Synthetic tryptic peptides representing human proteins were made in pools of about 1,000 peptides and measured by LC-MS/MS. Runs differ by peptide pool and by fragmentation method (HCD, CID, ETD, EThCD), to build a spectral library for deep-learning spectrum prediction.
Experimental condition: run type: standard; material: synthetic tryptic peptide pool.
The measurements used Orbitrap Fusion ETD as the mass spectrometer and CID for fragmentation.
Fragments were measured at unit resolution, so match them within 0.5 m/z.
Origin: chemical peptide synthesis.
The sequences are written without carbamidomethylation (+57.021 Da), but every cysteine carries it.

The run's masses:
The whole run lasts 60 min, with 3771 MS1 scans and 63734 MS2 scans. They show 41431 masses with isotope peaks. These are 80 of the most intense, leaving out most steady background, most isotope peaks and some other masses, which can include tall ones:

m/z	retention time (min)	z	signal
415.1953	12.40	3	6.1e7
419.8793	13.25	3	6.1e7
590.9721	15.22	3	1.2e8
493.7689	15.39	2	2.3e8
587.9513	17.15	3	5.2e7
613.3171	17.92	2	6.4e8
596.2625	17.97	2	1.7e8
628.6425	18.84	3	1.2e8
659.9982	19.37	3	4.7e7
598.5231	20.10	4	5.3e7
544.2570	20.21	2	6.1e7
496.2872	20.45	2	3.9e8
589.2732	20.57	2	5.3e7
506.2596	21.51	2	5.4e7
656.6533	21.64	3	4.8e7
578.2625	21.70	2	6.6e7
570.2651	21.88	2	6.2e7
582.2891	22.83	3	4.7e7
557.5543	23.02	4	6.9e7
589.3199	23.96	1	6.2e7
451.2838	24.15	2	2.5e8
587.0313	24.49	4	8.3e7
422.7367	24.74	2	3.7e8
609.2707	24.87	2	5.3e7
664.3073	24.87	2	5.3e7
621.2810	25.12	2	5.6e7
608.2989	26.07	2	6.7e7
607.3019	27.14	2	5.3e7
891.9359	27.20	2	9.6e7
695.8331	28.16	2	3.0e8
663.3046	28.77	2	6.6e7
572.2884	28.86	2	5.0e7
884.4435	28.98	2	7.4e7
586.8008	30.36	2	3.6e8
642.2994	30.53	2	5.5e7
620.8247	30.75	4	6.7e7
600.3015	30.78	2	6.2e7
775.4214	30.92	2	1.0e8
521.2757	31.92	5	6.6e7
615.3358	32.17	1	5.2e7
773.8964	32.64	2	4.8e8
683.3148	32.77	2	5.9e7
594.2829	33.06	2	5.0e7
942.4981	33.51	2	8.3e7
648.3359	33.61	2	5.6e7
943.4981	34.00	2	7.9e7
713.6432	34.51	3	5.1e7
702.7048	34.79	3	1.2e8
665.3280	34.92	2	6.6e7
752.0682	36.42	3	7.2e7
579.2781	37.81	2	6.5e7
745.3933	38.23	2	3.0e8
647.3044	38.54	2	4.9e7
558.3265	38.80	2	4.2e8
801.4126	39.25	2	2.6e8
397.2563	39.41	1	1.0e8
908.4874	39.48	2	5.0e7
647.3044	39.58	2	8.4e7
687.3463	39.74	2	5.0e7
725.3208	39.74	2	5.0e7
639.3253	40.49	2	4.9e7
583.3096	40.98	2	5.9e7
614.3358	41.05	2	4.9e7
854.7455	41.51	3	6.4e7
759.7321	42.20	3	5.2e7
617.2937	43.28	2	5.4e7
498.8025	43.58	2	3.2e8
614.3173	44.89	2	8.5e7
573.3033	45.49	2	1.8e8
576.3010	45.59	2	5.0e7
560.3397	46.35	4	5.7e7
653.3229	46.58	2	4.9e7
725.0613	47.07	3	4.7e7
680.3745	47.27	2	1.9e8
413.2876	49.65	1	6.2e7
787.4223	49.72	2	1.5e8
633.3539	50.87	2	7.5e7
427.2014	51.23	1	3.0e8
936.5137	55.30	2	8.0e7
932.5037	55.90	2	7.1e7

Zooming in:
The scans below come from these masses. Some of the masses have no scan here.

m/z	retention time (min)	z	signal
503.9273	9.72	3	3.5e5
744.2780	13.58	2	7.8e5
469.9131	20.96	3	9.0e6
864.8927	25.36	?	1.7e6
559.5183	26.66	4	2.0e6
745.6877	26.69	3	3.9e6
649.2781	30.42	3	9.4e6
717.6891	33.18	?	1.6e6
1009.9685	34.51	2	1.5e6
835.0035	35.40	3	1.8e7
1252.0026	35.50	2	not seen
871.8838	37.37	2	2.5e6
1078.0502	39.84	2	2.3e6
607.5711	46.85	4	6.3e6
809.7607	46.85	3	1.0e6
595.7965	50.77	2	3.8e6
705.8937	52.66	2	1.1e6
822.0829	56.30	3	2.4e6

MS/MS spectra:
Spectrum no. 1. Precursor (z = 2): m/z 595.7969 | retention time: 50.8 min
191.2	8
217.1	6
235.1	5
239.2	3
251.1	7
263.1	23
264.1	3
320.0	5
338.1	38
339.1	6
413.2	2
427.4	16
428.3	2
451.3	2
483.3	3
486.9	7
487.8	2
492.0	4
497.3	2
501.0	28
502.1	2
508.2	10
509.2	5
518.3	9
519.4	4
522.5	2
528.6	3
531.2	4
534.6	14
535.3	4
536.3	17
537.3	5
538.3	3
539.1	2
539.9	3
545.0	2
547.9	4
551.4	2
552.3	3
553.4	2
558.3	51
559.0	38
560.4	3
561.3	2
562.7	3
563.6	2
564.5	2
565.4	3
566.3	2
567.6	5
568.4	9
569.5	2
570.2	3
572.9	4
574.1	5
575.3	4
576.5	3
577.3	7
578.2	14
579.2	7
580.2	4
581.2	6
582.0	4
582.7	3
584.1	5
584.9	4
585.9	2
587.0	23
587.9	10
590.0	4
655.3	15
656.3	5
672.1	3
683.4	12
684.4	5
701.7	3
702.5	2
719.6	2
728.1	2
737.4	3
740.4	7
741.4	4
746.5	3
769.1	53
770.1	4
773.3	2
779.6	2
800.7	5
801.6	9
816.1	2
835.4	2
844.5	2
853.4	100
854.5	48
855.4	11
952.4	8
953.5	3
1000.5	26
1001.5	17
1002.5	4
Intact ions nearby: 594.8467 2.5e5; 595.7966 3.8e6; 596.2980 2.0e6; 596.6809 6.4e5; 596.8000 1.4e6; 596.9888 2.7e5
First choice: THPSIFGIFDG
How sure: 99%
Explained peaks: 853.4 is b8 | 558.3 is b10^2 | 854.5 is b8+i | 338.1 is y3 | 501.0 is b9^2 | 1000.5 is b9 | 587.0 is parent-H2O^2 | 536.3 is b5 | 1001.5 is b9+i | 427.4 is b8^2 | 655.3 is y6 | 683.4 is b6 | 855.4 is y8 | 508.2 is y5 | 518.3 is b5-H2O | 952.4 is y9 | 191.2 is y2 | 740.4 is b7 | 656.3 is y6+i | 684.4 is b6+i | 537.3 is b5+i | 741.4 is b7+i | 519.4 is b5-H2O+i | 953.5 is y9+i | 239.2 is b2 | 835.4 is b8-H2O | 451.3 is y4

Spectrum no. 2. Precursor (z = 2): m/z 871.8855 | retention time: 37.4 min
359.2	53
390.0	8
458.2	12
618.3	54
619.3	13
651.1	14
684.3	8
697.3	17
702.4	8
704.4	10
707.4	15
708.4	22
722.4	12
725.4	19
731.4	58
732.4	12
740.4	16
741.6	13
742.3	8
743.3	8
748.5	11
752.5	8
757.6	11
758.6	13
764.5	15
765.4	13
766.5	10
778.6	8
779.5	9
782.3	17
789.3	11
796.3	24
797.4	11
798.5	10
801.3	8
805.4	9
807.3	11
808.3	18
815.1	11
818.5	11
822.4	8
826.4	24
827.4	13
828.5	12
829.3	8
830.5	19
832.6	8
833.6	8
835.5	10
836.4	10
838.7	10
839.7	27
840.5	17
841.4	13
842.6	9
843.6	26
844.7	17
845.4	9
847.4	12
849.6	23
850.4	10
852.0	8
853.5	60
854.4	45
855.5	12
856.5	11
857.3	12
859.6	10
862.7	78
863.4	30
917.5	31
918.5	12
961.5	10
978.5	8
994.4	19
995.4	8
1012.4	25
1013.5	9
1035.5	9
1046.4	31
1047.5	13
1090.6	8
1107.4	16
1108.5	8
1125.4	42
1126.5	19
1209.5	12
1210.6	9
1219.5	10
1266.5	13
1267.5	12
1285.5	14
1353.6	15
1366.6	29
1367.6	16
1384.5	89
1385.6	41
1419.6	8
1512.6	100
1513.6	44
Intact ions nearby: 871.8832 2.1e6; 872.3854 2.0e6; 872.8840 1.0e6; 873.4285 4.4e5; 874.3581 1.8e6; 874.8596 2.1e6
First choice: MEESGYESVLCVKPD
How sure: 99%
Explained peaks: 1512.6 is b13 | 1384.5 is b12 | 862.7 is parent-H2O^2 | 731.4 is y6 | 618.3 is y5 | 359.2 is y3 | 1513.6 is b13+i | 1125.4 is b10 | 1385.6 is b12+i | 1046.4 is y9 | 917.5 is y8 | 1366.6 is b12-H2O | 1012.4 is b9 | 826.4 is b7 | 830.5 is y7 | 1126.5 is b10+i | 994.4 is b9-H2O | 808.3 is b7-H2O | 697.3 is b6 | 1367.6 is b12-H2O+i | 1107.4 is b10-H2O | 1353.6 is y12 | 1285.5 is b11 | 827.4 is b7+i | 619.3 is y5+i | 1266.5 is y11 | 1047.5 is y9+i | 918.5 is y8+i | 458.2 is y4 | 732.4 is y6+i | 1209.5 is y10 | 1013.5 is b9+i | 1210.6 is y10+i | 390.0 is b3 | 1108.5 is b10-H2O+i | 995.4 is b9-H2O+i

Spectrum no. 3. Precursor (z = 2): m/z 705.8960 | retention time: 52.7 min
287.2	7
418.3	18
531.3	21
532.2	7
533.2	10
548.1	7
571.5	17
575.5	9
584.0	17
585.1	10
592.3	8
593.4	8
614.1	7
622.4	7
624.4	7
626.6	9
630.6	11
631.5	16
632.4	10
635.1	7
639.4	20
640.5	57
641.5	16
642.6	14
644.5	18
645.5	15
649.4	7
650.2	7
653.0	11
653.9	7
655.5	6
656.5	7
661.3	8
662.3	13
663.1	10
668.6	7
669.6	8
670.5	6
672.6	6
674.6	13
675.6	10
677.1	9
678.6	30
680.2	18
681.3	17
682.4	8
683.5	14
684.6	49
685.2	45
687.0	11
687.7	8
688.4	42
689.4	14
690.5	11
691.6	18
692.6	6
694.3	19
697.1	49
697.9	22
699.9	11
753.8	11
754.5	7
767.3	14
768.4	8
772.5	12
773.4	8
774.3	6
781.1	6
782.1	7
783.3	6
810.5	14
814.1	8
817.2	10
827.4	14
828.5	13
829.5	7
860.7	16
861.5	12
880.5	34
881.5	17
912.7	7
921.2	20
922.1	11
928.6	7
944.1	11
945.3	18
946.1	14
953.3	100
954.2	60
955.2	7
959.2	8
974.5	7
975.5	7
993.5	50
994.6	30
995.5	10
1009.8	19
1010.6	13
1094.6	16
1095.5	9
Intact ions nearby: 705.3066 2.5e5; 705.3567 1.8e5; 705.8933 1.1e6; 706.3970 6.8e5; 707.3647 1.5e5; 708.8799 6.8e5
First choice: AHLSMVQIITGQL
How sure: 99%
Explained peaks: 640.5 is b12^2 | 993.5 is b9 | 697.1 is parent-H2O^2 | 880.5 is b8 | 994.6 is b9+i | 531.3 is y5 | 639.4 is b6 | 418.3 is y4 | 644.5 is y6 | 881.5 is b8+i | 1094.6 is b10 | 767.3 is b7 | 772.5 is y7 | 1095.5 is b10+i | 768.4 is b7+i | 975.5 is b9-H2O | 754.5 is y7-H2O | 532.2 is y5+i

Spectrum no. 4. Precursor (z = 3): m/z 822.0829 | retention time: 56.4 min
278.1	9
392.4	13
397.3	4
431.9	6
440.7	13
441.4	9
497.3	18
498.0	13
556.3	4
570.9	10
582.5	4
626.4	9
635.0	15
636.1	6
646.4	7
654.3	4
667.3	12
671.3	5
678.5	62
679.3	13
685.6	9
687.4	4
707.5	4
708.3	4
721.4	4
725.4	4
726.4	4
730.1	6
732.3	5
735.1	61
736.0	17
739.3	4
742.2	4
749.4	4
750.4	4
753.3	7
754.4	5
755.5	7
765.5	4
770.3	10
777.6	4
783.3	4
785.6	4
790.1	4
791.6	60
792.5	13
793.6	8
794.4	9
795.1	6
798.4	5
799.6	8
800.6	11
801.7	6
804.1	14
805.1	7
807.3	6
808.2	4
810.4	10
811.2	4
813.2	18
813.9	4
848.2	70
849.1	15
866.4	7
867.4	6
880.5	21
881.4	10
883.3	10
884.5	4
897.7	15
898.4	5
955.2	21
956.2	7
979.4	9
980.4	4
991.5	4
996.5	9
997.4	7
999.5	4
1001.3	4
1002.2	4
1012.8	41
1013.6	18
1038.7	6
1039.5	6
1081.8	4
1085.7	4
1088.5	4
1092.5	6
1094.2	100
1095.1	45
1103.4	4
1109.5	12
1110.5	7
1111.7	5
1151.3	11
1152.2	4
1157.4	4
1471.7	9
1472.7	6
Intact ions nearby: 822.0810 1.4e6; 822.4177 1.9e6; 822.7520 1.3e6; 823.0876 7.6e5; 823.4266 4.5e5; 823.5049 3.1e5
First choice: YNYDDVLLLSQFIRPHGGM(+15.99)LP
How sure: 98%
Explained peaks: 1094.2 is y19^2 | 848.2 is y15^2 | 678.5 is y12^2 | 735.1 is y13^2 | 791.6 is y14^2 | 1012.8 is y18^2 | 955.2 is y17^2 | 880.5 is y8 | 497.3 is y9^2 | 897.7 is y16^2 | 635.0 is y11^2 | 440.7 is y8^2 | 1109.5 is b9 | 1151.3 is y20^2 | 883.3 is b7 | 770.3 is b6 | 881.4 is y8+i | 570.9 is y10^2 | 996.5 is b8 | 1471.7 is b12 | 278.1 is b2 | 753.3 is b6-NH3 | 1110.5 is b9+i | 866.4 is b7-NH3 | 997.4 is b8+i | 1472.7 is b12+i | 1092.5 is b9-NH3 | 671.3 is b5 | 556.3 is b4 | 884.5 is b7+i

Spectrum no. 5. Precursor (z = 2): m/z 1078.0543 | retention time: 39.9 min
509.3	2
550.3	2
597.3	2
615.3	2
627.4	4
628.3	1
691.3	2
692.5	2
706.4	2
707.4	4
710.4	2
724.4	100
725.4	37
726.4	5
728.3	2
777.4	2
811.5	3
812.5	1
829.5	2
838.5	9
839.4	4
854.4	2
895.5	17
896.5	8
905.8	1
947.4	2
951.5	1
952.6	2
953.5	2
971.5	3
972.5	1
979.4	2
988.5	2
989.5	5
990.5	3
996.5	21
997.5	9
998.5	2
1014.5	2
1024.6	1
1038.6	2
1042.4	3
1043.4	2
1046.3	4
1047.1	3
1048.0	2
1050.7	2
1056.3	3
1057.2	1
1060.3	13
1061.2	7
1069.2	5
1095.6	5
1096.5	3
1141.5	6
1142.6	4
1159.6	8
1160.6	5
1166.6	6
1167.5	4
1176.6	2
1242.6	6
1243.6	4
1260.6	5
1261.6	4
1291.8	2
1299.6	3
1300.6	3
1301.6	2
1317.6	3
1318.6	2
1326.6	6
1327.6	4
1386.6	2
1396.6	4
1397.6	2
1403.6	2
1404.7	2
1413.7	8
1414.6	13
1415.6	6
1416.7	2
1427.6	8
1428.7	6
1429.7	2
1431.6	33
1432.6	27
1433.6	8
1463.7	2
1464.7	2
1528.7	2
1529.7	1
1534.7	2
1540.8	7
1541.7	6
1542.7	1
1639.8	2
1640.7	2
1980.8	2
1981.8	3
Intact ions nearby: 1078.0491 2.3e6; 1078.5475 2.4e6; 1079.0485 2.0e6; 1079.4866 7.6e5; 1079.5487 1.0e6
First choice: EGDTLVLTCAVTGNPRPNQI
How sure: 90%
Explained peaks: 724.4 is y6 | 725.4 is y6+i | 1431.6 is b14 | 1432.6 is b14+i | 996.5 is y9 | 895.5 is y8 | 1414.6 is b14-NH3 | 1060.3 is b10 | 838.5 is y7 | 997.5 is y9+i | 1413.7 is b14-H2O | 1159.6 is b11 | 1427.6 is y13 | 896.5 is y8+i | 1061.2 is b10+i | 1540.8 is y14 | 1415.6 is b14-NH3+i | 1141.5 is b11-H2O | 1428.7 is y13+i | 1166.6 is y11 | 1326.6 is y12 | 1242.6 is b12-H2O | 1541.7 is y14+i | 1260.6 is b12 | 1160.6 is b11+i | 989.5 is b9 | 1095.6 is y10 | 1069.2 is parent-H2O^2 | 1327.6 is y12+i | 1167.5 is y11+i | 627.4 is y5 | 1243.6 is b12-H2O+i | 839.4 is y7+i | 1142.6 is b11-H2O+i | 707.4 is y6-NH3 | 1261.6 is b12+i | 990.5 is b9+i | 1042.4 is b10-H2O | 1317.6 is b13 | 971.5 is b9-H2O | 1299.6 is b13-H2O | 1096.5 is y10+i | 597.3 is b6-H2O | 1403.6 is a14 | 1043.4 is b10-H2O+i | 710.4 is b7-H2O | 1318.6 is b13+i | 615.3 is b6 | 728.3 is b7 | 1528.7 is b15 | 972.5 is b9-H2O+i | 628.3 is y5+i | 1529.7 is b15+i

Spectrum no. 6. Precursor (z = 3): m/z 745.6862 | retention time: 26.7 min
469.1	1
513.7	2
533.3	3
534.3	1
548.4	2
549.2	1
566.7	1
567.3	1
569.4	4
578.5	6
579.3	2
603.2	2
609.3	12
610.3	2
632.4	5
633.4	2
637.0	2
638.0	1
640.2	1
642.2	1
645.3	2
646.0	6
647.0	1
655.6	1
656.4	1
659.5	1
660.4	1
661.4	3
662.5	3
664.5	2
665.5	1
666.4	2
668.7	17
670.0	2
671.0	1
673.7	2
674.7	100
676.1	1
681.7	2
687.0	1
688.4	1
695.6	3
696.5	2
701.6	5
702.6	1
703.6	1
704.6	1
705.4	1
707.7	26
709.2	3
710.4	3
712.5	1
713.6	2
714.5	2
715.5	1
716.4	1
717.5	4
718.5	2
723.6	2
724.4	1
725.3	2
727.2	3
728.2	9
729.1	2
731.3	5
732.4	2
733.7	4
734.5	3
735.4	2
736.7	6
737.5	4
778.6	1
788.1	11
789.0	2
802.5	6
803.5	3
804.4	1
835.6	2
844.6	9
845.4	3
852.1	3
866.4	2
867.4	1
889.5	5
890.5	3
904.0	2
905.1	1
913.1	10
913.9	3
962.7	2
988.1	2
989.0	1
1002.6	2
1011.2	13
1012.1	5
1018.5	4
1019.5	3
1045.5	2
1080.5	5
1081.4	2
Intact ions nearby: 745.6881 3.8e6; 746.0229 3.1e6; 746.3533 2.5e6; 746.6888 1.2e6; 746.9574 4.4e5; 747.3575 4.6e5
First choice: DVPVHLSCGDEHSAVVTGNNK
How sure: 98%
Explained peaks: 674.7 is y19^3 | 707.7 is y20^3 | 668.7 is y19-H2O^3 or y19-NH3^3 | 1011.2 is y19^2 | 609.3 is y17^3 | 788.1 is y15^2 | 913.1 is y17^2 | 844.6 is y16^2 | 578.5 is y11^2 | 889.5 is y9 | 632.4 is y6 | 1080.5 is b10 | 731.3 is y7 | 533.3 is y5 | 661.4 is b6 | 1081.4 is b10+i | 732.4 is y7+i | 534.3 is y5+i

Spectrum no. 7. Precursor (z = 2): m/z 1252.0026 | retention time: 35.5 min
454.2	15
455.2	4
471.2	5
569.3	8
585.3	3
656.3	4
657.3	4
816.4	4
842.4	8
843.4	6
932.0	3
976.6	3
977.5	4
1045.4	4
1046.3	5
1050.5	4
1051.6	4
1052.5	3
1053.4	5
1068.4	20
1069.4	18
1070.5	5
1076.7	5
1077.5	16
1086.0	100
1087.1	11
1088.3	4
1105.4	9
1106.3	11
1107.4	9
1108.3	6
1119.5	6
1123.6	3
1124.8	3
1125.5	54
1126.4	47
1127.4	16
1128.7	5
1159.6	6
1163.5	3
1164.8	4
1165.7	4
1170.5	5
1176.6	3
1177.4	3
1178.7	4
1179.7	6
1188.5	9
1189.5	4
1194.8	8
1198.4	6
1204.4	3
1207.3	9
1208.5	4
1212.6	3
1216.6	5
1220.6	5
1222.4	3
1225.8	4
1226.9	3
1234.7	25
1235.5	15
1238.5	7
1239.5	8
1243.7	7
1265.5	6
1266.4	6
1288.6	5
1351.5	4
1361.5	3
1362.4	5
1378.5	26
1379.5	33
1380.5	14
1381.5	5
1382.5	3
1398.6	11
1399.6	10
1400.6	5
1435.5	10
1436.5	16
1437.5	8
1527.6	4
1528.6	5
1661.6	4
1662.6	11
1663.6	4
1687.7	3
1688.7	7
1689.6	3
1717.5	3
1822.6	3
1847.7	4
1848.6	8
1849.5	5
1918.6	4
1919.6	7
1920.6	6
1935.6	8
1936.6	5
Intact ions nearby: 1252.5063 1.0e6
First choice: WFHNACCECIGPECIDYGSK
How sure: 99%
Explained peaks: 1125.5 is y10 | 1126.4 is y10+i | 1378.5 is b10 | 1068.4 is y9 | 1077.5 is a8 | 454.2 is y4 | 1398.6 is y12 | 1435.5 is b11 | 1399.6 is y12+i | 1105.4 is b8 | 842.4 is y7 | 569.3 is y5 | 1238.5 is y11 | 1265.5 is b9 | 1266.4 is b9+i | 1220.6 is y11-H2O | 471.2 is b3 | 455.2 is y4+i | 1847.7 is y15 | 1527.6 is y13 | 816.4 is b6 | 656.3 is b5 | 1050.5 is y9-H2O | 1088.3 is b8-NH3 | 1918.6 is y16 | 1661.6 is b13 | 1361.5 is b10-NH3 | 585.3 is b4 | 1687.7 is y14

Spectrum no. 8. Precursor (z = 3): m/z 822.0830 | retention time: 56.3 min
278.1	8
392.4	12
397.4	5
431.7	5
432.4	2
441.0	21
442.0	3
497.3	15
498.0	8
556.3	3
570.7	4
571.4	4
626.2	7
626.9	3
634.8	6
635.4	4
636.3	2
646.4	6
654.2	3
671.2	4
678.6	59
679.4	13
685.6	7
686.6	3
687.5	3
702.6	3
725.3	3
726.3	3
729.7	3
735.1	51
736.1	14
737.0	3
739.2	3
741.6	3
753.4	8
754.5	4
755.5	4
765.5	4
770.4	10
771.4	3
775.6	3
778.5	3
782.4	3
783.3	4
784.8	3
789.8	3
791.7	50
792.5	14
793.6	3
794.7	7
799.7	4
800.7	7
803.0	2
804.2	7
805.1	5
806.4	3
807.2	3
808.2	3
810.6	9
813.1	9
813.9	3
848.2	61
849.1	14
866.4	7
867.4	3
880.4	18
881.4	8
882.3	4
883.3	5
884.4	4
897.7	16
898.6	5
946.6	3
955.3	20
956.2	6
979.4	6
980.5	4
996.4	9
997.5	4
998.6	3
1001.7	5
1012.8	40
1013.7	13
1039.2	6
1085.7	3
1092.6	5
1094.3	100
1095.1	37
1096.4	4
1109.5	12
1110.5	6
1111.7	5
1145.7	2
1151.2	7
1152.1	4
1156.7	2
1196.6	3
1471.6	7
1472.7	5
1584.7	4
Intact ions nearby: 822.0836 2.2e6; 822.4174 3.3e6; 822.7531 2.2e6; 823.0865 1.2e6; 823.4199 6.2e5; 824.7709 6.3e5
The same precursor as scan 4 and at about the same time. Shared peaks include scan 4's y13^2, y14^2, y15^2, y16^2, y17^2, y18^2, y19^2 and y20^2.
First choice: YNYDDVLLLSQFIRPHGGM(+15.99)LP
How sure: 98%
Explained peaks: 1094.3 is y19^2 | 848.2 is y15^2 | 678.6 is y12^2 | 735.1 is y13^2 | 791.7 is y14^2 | 1012.8 is y18^2 | 441.0 is y8^2 or b3 | 955.3 is y17^2 | 880.4 is y8 | 897.7 is y16^2 | 497.3 is y9^2 | 1109.5 is b9 | 770.4 is b6 | 996.4 is b8 | 881.4 is y8+i | 278.1 is b2 | 1151.2 is y20^2 | 866.4 is b7-NH3 | 1471.6 is b12 | 1110.5 is b9+i | 634.8 is y11^2 | 1472.7 is b12+i | 883.3 is b7 | 671.2 is b5 | 997.5 is b8+i | 570.7 is y10^2 | 1584.7 is b13 | 867.4 is b7-NH3+i | 1196.6 is b10 | 556.3 is b4 | 771.4 is b6+i

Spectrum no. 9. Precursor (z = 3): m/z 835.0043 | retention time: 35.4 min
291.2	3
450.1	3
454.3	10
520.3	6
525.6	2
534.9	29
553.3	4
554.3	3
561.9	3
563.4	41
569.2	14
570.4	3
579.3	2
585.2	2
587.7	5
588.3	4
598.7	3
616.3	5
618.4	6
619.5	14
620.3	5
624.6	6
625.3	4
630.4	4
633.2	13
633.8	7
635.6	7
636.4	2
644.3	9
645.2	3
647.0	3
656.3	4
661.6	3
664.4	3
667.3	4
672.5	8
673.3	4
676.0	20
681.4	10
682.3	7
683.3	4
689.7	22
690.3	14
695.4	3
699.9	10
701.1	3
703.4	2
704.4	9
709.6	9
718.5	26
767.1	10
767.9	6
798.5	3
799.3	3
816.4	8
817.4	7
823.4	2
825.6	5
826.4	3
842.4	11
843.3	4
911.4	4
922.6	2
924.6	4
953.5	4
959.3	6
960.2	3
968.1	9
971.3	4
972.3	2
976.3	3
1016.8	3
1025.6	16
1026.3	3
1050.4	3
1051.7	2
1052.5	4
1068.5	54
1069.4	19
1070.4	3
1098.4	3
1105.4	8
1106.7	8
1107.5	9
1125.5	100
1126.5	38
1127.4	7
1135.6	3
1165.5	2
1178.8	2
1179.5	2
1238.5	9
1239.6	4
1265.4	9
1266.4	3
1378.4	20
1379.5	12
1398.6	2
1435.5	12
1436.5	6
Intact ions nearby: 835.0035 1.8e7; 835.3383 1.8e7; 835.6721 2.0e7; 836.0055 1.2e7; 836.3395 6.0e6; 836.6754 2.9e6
Same neutral mass as scan 7, in a different charge state and at about the same time. Recurring here: that scan's b11, y4, y5, y7, y9, y10, y11 and y12.
First choice: WFHNACCECIGPECIDYGSK
How sure: 99%
Explained peaks: 1125.5 is y10 | 1068.5 is y9 | 563.4 is y10^2 | 1126.5 is y10+i | 534.9 is y9^2 | 718.5 is b11^2 | 689.7 is b10^2 | 1378.4 is b10 | 1069.4 is y9+i | 1025.6 is b16^2 | 569.2 is y5 | 633.2 is b9^2 | 1435.5 is b11 | 1379.5 is b10+i | 842.4 is y7 | 454.3 is y4 | 767.1 is b12^2 | 699.9 is y12^2 | 709.6 is b11-H2O^2 | 968.1 is b15^2 | 1238.5 is y11 | 1265.4 is b9 | 816.4 is b6 | 1105.4 is b8 | 1436.5 is b11+i | 843.3 is y7+i | 911.4 is b14^2 | 1239.6 is y11+i | 656.3 is b5 | 971.3 is y8 | 976.3 is b7 | 799.3 is b6-NH3 | 570.4 is y5+i | 1050.4 is y9-H2O | 1135.6 is b18^2 | 1266.4 is b9+i | 291.2 is y3 | 972.3 is y8+i | 1398.6 is y12 | 585.2 is b4

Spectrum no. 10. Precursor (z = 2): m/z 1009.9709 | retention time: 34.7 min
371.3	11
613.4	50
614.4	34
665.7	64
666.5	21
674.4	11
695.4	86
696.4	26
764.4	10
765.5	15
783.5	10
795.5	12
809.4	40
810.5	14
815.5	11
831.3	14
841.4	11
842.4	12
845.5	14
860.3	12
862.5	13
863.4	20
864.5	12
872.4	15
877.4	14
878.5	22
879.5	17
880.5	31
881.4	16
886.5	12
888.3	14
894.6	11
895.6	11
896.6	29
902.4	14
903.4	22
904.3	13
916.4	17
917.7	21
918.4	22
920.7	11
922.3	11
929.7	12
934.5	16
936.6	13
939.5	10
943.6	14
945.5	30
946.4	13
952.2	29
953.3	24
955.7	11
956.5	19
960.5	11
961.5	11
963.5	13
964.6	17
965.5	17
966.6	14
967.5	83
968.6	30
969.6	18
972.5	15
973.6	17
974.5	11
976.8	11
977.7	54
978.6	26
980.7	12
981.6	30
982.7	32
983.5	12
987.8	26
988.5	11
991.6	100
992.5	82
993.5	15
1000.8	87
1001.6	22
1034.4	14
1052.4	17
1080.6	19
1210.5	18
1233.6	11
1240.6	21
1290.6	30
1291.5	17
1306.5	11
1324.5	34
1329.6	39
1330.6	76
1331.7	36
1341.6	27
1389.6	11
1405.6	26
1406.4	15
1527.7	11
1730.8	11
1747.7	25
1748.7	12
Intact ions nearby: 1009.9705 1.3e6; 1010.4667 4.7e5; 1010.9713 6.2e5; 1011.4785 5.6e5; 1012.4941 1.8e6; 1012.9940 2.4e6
First choice: NM(+15.99)ETGETCISANPLNVPR
How sure: 99%
Explained peaks: 1000.8 is parent-H2O^2 | 695.4 is y6 | 967.5 is y9 | 809.4 is y7 | 1324.5 is b12 | 880.5 is y8 | 968.6 is y9+i | 1341.6 is y12 | 696.4 is y6+i | 1747.7 is b16 | 1240.6 is y11 | 863.4 is y8-NH3 | 1080.6 is y10 | 1210.5 is b11 | 1052.4 is b9 | 881.4 is y8+i | 810.5 is y7+i | 1034.4 is b9-H2O | 862.5 is y8-H2O | 1748.7 is b16+i | 864.5 is y8-NH3+i | 1730.8 is b16-NH3 | 1527.7 is y14 | 1306.5 is b12-H2O | 922.3 is b8-NH3 | 371.3 is y3 | 764.4 is y14^2 | 939.5 is b8

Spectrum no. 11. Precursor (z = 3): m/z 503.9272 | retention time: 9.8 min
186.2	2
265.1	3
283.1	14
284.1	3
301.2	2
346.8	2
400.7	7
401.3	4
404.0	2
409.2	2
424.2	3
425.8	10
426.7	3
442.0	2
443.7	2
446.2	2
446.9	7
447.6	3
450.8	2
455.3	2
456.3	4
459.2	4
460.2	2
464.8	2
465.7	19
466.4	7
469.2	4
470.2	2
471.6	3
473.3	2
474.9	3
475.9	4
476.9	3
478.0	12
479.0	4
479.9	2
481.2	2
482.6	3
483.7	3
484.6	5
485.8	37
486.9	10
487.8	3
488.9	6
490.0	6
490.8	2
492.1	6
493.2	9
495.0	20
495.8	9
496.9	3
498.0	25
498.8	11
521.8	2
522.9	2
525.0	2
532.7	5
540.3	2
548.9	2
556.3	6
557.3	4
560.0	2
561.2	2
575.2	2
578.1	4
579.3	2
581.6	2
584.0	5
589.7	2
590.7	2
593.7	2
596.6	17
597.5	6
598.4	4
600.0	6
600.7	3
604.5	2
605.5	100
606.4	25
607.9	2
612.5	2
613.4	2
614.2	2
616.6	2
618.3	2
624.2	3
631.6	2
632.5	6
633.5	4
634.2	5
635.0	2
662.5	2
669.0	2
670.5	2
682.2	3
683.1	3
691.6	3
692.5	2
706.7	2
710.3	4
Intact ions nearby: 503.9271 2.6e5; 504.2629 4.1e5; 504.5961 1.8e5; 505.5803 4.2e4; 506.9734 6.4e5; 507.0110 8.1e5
First choice: DGKPGTPGPAGEKGNK
How sure: 99%
Explained peaks: 605.5 is y13^2 | 498.0 is parent-H2O^3 | 465.7 is y15^3 | 596.6 is b13^2 or y13-H2O^2 | 283.1 is b3-H2O | 478.0 is y10^2 | 556.3 is b6 | 710.3 is b8

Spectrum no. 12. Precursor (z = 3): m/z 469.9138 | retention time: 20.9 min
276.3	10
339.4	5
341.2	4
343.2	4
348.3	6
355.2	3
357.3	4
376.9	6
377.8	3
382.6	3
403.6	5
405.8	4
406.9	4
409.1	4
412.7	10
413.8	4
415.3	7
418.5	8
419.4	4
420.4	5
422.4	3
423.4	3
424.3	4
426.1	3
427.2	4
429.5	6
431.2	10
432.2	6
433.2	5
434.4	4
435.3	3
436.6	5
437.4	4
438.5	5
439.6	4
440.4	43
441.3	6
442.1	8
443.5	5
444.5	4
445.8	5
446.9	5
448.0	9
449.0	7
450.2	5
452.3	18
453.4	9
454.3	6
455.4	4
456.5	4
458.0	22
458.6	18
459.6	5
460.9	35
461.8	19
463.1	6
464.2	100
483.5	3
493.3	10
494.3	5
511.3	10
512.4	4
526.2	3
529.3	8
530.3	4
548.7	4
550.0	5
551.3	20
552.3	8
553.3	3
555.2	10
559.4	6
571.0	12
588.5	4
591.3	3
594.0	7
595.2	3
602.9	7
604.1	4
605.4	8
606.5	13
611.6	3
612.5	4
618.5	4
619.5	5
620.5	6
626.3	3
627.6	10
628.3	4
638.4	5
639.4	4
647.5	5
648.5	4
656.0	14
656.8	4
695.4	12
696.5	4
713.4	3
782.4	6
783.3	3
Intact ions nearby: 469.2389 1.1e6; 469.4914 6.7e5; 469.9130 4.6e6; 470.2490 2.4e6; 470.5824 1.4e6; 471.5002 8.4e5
First choice: PGLSSSPSGSPLHGK
How sure: 99%
Explained peaks: 464.2 is parent-H2O^3 | 440.4 is y9^2 | 551.3 is y5 | 656.0 is y14^2 | 571.0 is y12^2 | 695.4 is y7 | 627.6 is y13^2 | 511.3 is b6-H2O | 276.3 is y5^2 | 552.3 is y5+i | 529.3 is b6 | 782.4 is y8 | 638.4 is y6 | 696.5 is y7+i | 512.4 is b6-H2O+i | 341.2 is y3 | 355.2 is b4 | 783.3 is y8+i | 713.4 is b8

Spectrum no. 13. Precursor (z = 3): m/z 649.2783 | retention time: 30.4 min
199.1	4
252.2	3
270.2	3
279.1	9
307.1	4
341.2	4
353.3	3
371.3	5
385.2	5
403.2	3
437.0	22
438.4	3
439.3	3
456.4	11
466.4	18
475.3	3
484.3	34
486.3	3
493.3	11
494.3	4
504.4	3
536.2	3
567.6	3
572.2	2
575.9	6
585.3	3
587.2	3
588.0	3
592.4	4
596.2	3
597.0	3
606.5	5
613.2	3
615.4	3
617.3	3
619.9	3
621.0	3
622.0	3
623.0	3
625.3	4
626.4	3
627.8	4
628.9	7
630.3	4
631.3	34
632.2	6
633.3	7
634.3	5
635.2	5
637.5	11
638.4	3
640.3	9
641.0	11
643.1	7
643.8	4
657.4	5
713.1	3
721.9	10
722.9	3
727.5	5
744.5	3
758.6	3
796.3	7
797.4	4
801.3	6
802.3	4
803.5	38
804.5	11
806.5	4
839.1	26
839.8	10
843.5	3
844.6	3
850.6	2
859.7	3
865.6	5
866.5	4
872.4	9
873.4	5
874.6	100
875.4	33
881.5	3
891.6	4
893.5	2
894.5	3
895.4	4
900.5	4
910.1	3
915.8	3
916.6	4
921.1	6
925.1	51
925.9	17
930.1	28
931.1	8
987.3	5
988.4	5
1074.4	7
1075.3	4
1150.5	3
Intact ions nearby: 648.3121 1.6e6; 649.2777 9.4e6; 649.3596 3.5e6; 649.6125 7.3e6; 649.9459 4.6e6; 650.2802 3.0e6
First choice: PTAAYEYYDAGNHWCK
How sure: 99%
Explained peaks: 874.6 is y14^2 | 925.1 is y15^2 | 803.5 is y12^2 | 839.1 is y13^2 | 437.0 is y7^2 | 493.3 is y3 | 721.9 is y11^2 | 872.4 is y7 | 796.3 is b7 | 633.3 is b6 | 1074.4 is b9 | 801.3 is y6 | 987.3 is y8 | 873.4 is y7+i | 797.4 is b7+i | 341.2 is b4 | 1075.3 is b9+i | 630.3 is y4 | 307.1 is y2 | 199.1 is b2 | 802.3 is y6+i | 504.4 is b5 | 744.5 is y5 | 270.2 is b3 | 1150.5 is y9

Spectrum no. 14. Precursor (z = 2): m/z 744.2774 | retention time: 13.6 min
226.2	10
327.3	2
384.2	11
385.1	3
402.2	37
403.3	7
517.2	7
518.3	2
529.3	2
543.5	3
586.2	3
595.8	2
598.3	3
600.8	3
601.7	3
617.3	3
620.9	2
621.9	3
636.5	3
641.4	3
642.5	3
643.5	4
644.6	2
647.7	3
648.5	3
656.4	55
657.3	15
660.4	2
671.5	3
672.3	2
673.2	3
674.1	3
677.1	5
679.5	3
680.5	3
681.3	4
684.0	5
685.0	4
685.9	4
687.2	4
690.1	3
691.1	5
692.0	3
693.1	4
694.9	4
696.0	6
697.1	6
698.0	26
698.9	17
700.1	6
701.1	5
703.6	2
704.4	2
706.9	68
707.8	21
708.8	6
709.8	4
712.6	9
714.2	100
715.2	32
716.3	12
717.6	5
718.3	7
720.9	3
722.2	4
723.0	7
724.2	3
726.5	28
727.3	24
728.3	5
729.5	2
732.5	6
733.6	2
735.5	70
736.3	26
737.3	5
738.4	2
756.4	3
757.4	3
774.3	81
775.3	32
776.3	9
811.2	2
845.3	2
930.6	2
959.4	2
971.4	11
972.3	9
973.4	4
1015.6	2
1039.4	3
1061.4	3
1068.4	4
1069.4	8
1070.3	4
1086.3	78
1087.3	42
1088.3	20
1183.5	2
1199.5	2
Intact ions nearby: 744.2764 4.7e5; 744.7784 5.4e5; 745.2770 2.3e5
First choice: CQCHGAPCDPQTG
How sure: 99%
Explained peaks: 714.2 is b6 | 774.3 is y7 | 1086.3 is b9 | 735.5 is parent-H2O^2 | 706.9 is b12^2 | 656.4 is b11^2 | 1087.3 is b9+i | 402.2 is y4 | 715.2 is b6+i | 775.3 is y7+i | 384.2 is y4-H2O | 971.4 is b8 | 1069.4 is b9-NH3 | 517.2 is y5 | 403.3 is y4+i | 677.1 is y6 | 1068.4 is b9-H2O | 1070.3 is b9-NH3+i | 756.4 is y7-H2O | 1039.4 is y10 | 586.2 is b4 | 518.3 is y5+i | 1199.5 is y11 | 811.2 is b7 | 1183.5 is b10 | 845.3 is y8

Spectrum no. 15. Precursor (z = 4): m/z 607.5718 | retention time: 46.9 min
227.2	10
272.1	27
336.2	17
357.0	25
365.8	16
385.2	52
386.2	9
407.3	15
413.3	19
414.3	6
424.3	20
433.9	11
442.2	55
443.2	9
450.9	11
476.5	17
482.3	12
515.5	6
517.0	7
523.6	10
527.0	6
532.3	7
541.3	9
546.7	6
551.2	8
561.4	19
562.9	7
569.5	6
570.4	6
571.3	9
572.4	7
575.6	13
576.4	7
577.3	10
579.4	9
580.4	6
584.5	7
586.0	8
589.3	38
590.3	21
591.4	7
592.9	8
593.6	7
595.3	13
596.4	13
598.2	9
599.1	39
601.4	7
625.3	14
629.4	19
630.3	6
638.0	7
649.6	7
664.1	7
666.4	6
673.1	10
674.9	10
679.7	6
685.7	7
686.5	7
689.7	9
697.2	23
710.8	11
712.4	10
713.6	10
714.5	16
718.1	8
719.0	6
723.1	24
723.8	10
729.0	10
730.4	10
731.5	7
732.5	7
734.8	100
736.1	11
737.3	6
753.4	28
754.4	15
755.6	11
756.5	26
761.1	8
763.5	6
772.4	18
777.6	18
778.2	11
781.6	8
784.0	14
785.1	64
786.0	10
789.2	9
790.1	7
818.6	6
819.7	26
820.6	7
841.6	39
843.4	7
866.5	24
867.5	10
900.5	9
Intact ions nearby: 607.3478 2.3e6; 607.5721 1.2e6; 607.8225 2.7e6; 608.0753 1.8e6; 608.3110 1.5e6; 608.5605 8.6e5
First choice: PEAIAFCKDEITSVLQDHLIK
How sure: 99%
Explained peaks: 734.8 is y19^3 | 385.2 is y10^3 | 753.4 is y6 | 866.5 is y7 | 629.4 is b6 | 754.4 is y6+i | 625.3 is y5 | 482.3 is b5 | 867.5 is y7+i | 577.3 is y10^2 | 227.2 is b2 | 781.6 is b14^2 | 638.0 is b11^2 | 630.3 is b6+i

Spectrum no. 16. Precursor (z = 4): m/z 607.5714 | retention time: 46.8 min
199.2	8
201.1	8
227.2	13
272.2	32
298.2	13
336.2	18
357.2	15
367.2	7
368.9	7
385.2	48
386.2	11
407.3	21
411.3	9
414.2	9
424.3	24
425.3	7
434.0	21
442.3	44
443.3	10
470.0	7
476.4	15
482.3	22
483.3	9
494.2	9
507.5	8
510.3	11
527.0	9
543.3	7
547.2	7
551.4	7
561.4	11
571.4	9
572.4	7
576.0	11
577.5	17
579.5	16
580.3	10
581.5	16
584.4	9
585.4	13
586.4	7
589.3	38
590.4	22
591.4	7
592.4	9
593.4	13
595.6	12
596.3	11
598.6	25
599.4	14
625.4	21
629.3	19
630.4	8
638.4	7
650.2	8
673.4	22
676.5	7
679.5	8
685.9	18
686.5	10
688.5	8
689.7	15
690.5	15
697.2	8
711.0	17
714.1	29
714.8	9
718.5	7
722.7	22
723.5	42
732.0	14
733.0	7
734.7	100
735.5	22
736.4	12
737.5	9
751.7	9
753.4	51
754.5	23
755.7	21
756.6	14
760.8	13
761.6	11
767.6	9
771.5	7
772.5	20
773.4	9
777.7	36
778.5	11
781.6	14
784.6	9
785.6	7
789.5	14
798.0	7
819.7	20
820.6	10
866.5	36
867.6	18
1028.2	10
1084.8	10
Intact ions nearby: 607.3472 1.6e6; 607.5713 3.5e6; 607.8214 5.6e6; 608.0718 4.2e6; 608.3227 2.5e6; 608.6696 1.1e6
The same precursor as scan 15 and at about the same time. Recurring here: scan 15's b6, b14^2, y5, y6, y7, y10^2, y10^3 and y19^3.
First choice: PEAIAFCKDEITSVLQDHLIK
How sure: 99%
Explained peaks: 734.7 is y19^3 | 753.4 is y6 | 385.2 is y10^3 | 723.5 is b19^3 or b13-NH3^2 | 866.5 is y7 | 777.7 is y20^3 | 754.5 is y6+i | 482.3 is b5 | 434.0 is y7^2 | 625.4 is y5 | 629.3 is b6 | 867.6 is y7+i | 577.5 is y10^2 | 581.5 is b10^2 | 732.0 is b13^2 | 781.6 is b14^2 | 298.2 is b3 | 227.2 is b2 | 510.3 is y4 | 1084.8 is b19^2 | 1028.2 is b18^2 | 411.3 is b4 | 483.3 is b5+i | 527.0 is y9^2 | 630.4 is b6+i | 679.5 is b12-H2O^2 | 199.2 is a2 | 688.5 is b12^2

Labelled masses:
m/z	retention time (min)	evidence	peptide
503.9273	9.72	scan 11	DGKPGTPGPAGEKGNK
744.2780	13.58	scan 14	CQCHGAPCDPQTG
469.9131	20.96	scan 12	PGLSSSPSGSPLHGK
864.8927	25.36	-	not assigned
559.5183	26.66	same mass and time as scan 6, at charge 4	DVPVHLSCGDEHSAVVTGNNK
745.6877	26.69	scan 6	DVPVHLSCGDEHSAVVTGNNK
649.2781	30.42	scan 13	PTAAYEYYDAGNHWCK
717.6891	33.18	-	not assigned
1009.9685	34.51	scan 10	NM(+15.99)ETGETCISANPLNVPR
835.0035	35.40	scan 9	WFHNACCECIGPECIDYGSK
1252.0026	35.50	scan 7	WFHNACCECIGPECIDYGSK
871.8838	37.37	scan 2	MEESGYESVLCVKPD
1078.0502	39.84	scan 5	EGDTLVLTCAVTGNPRPNQI
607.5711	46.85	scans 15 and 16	PEAIAFCKDEITSVLQDHLIK
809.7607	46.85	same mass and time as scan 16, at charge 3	PEAIAFCKDEITSVLQDHLIK
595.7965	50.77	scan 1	THPSIFGIFDG
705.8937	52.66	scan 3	AHLSMVQIITGQL
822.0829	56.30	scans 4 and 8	YNYDDVLLLSQFIRPHGGM(+15.99)LP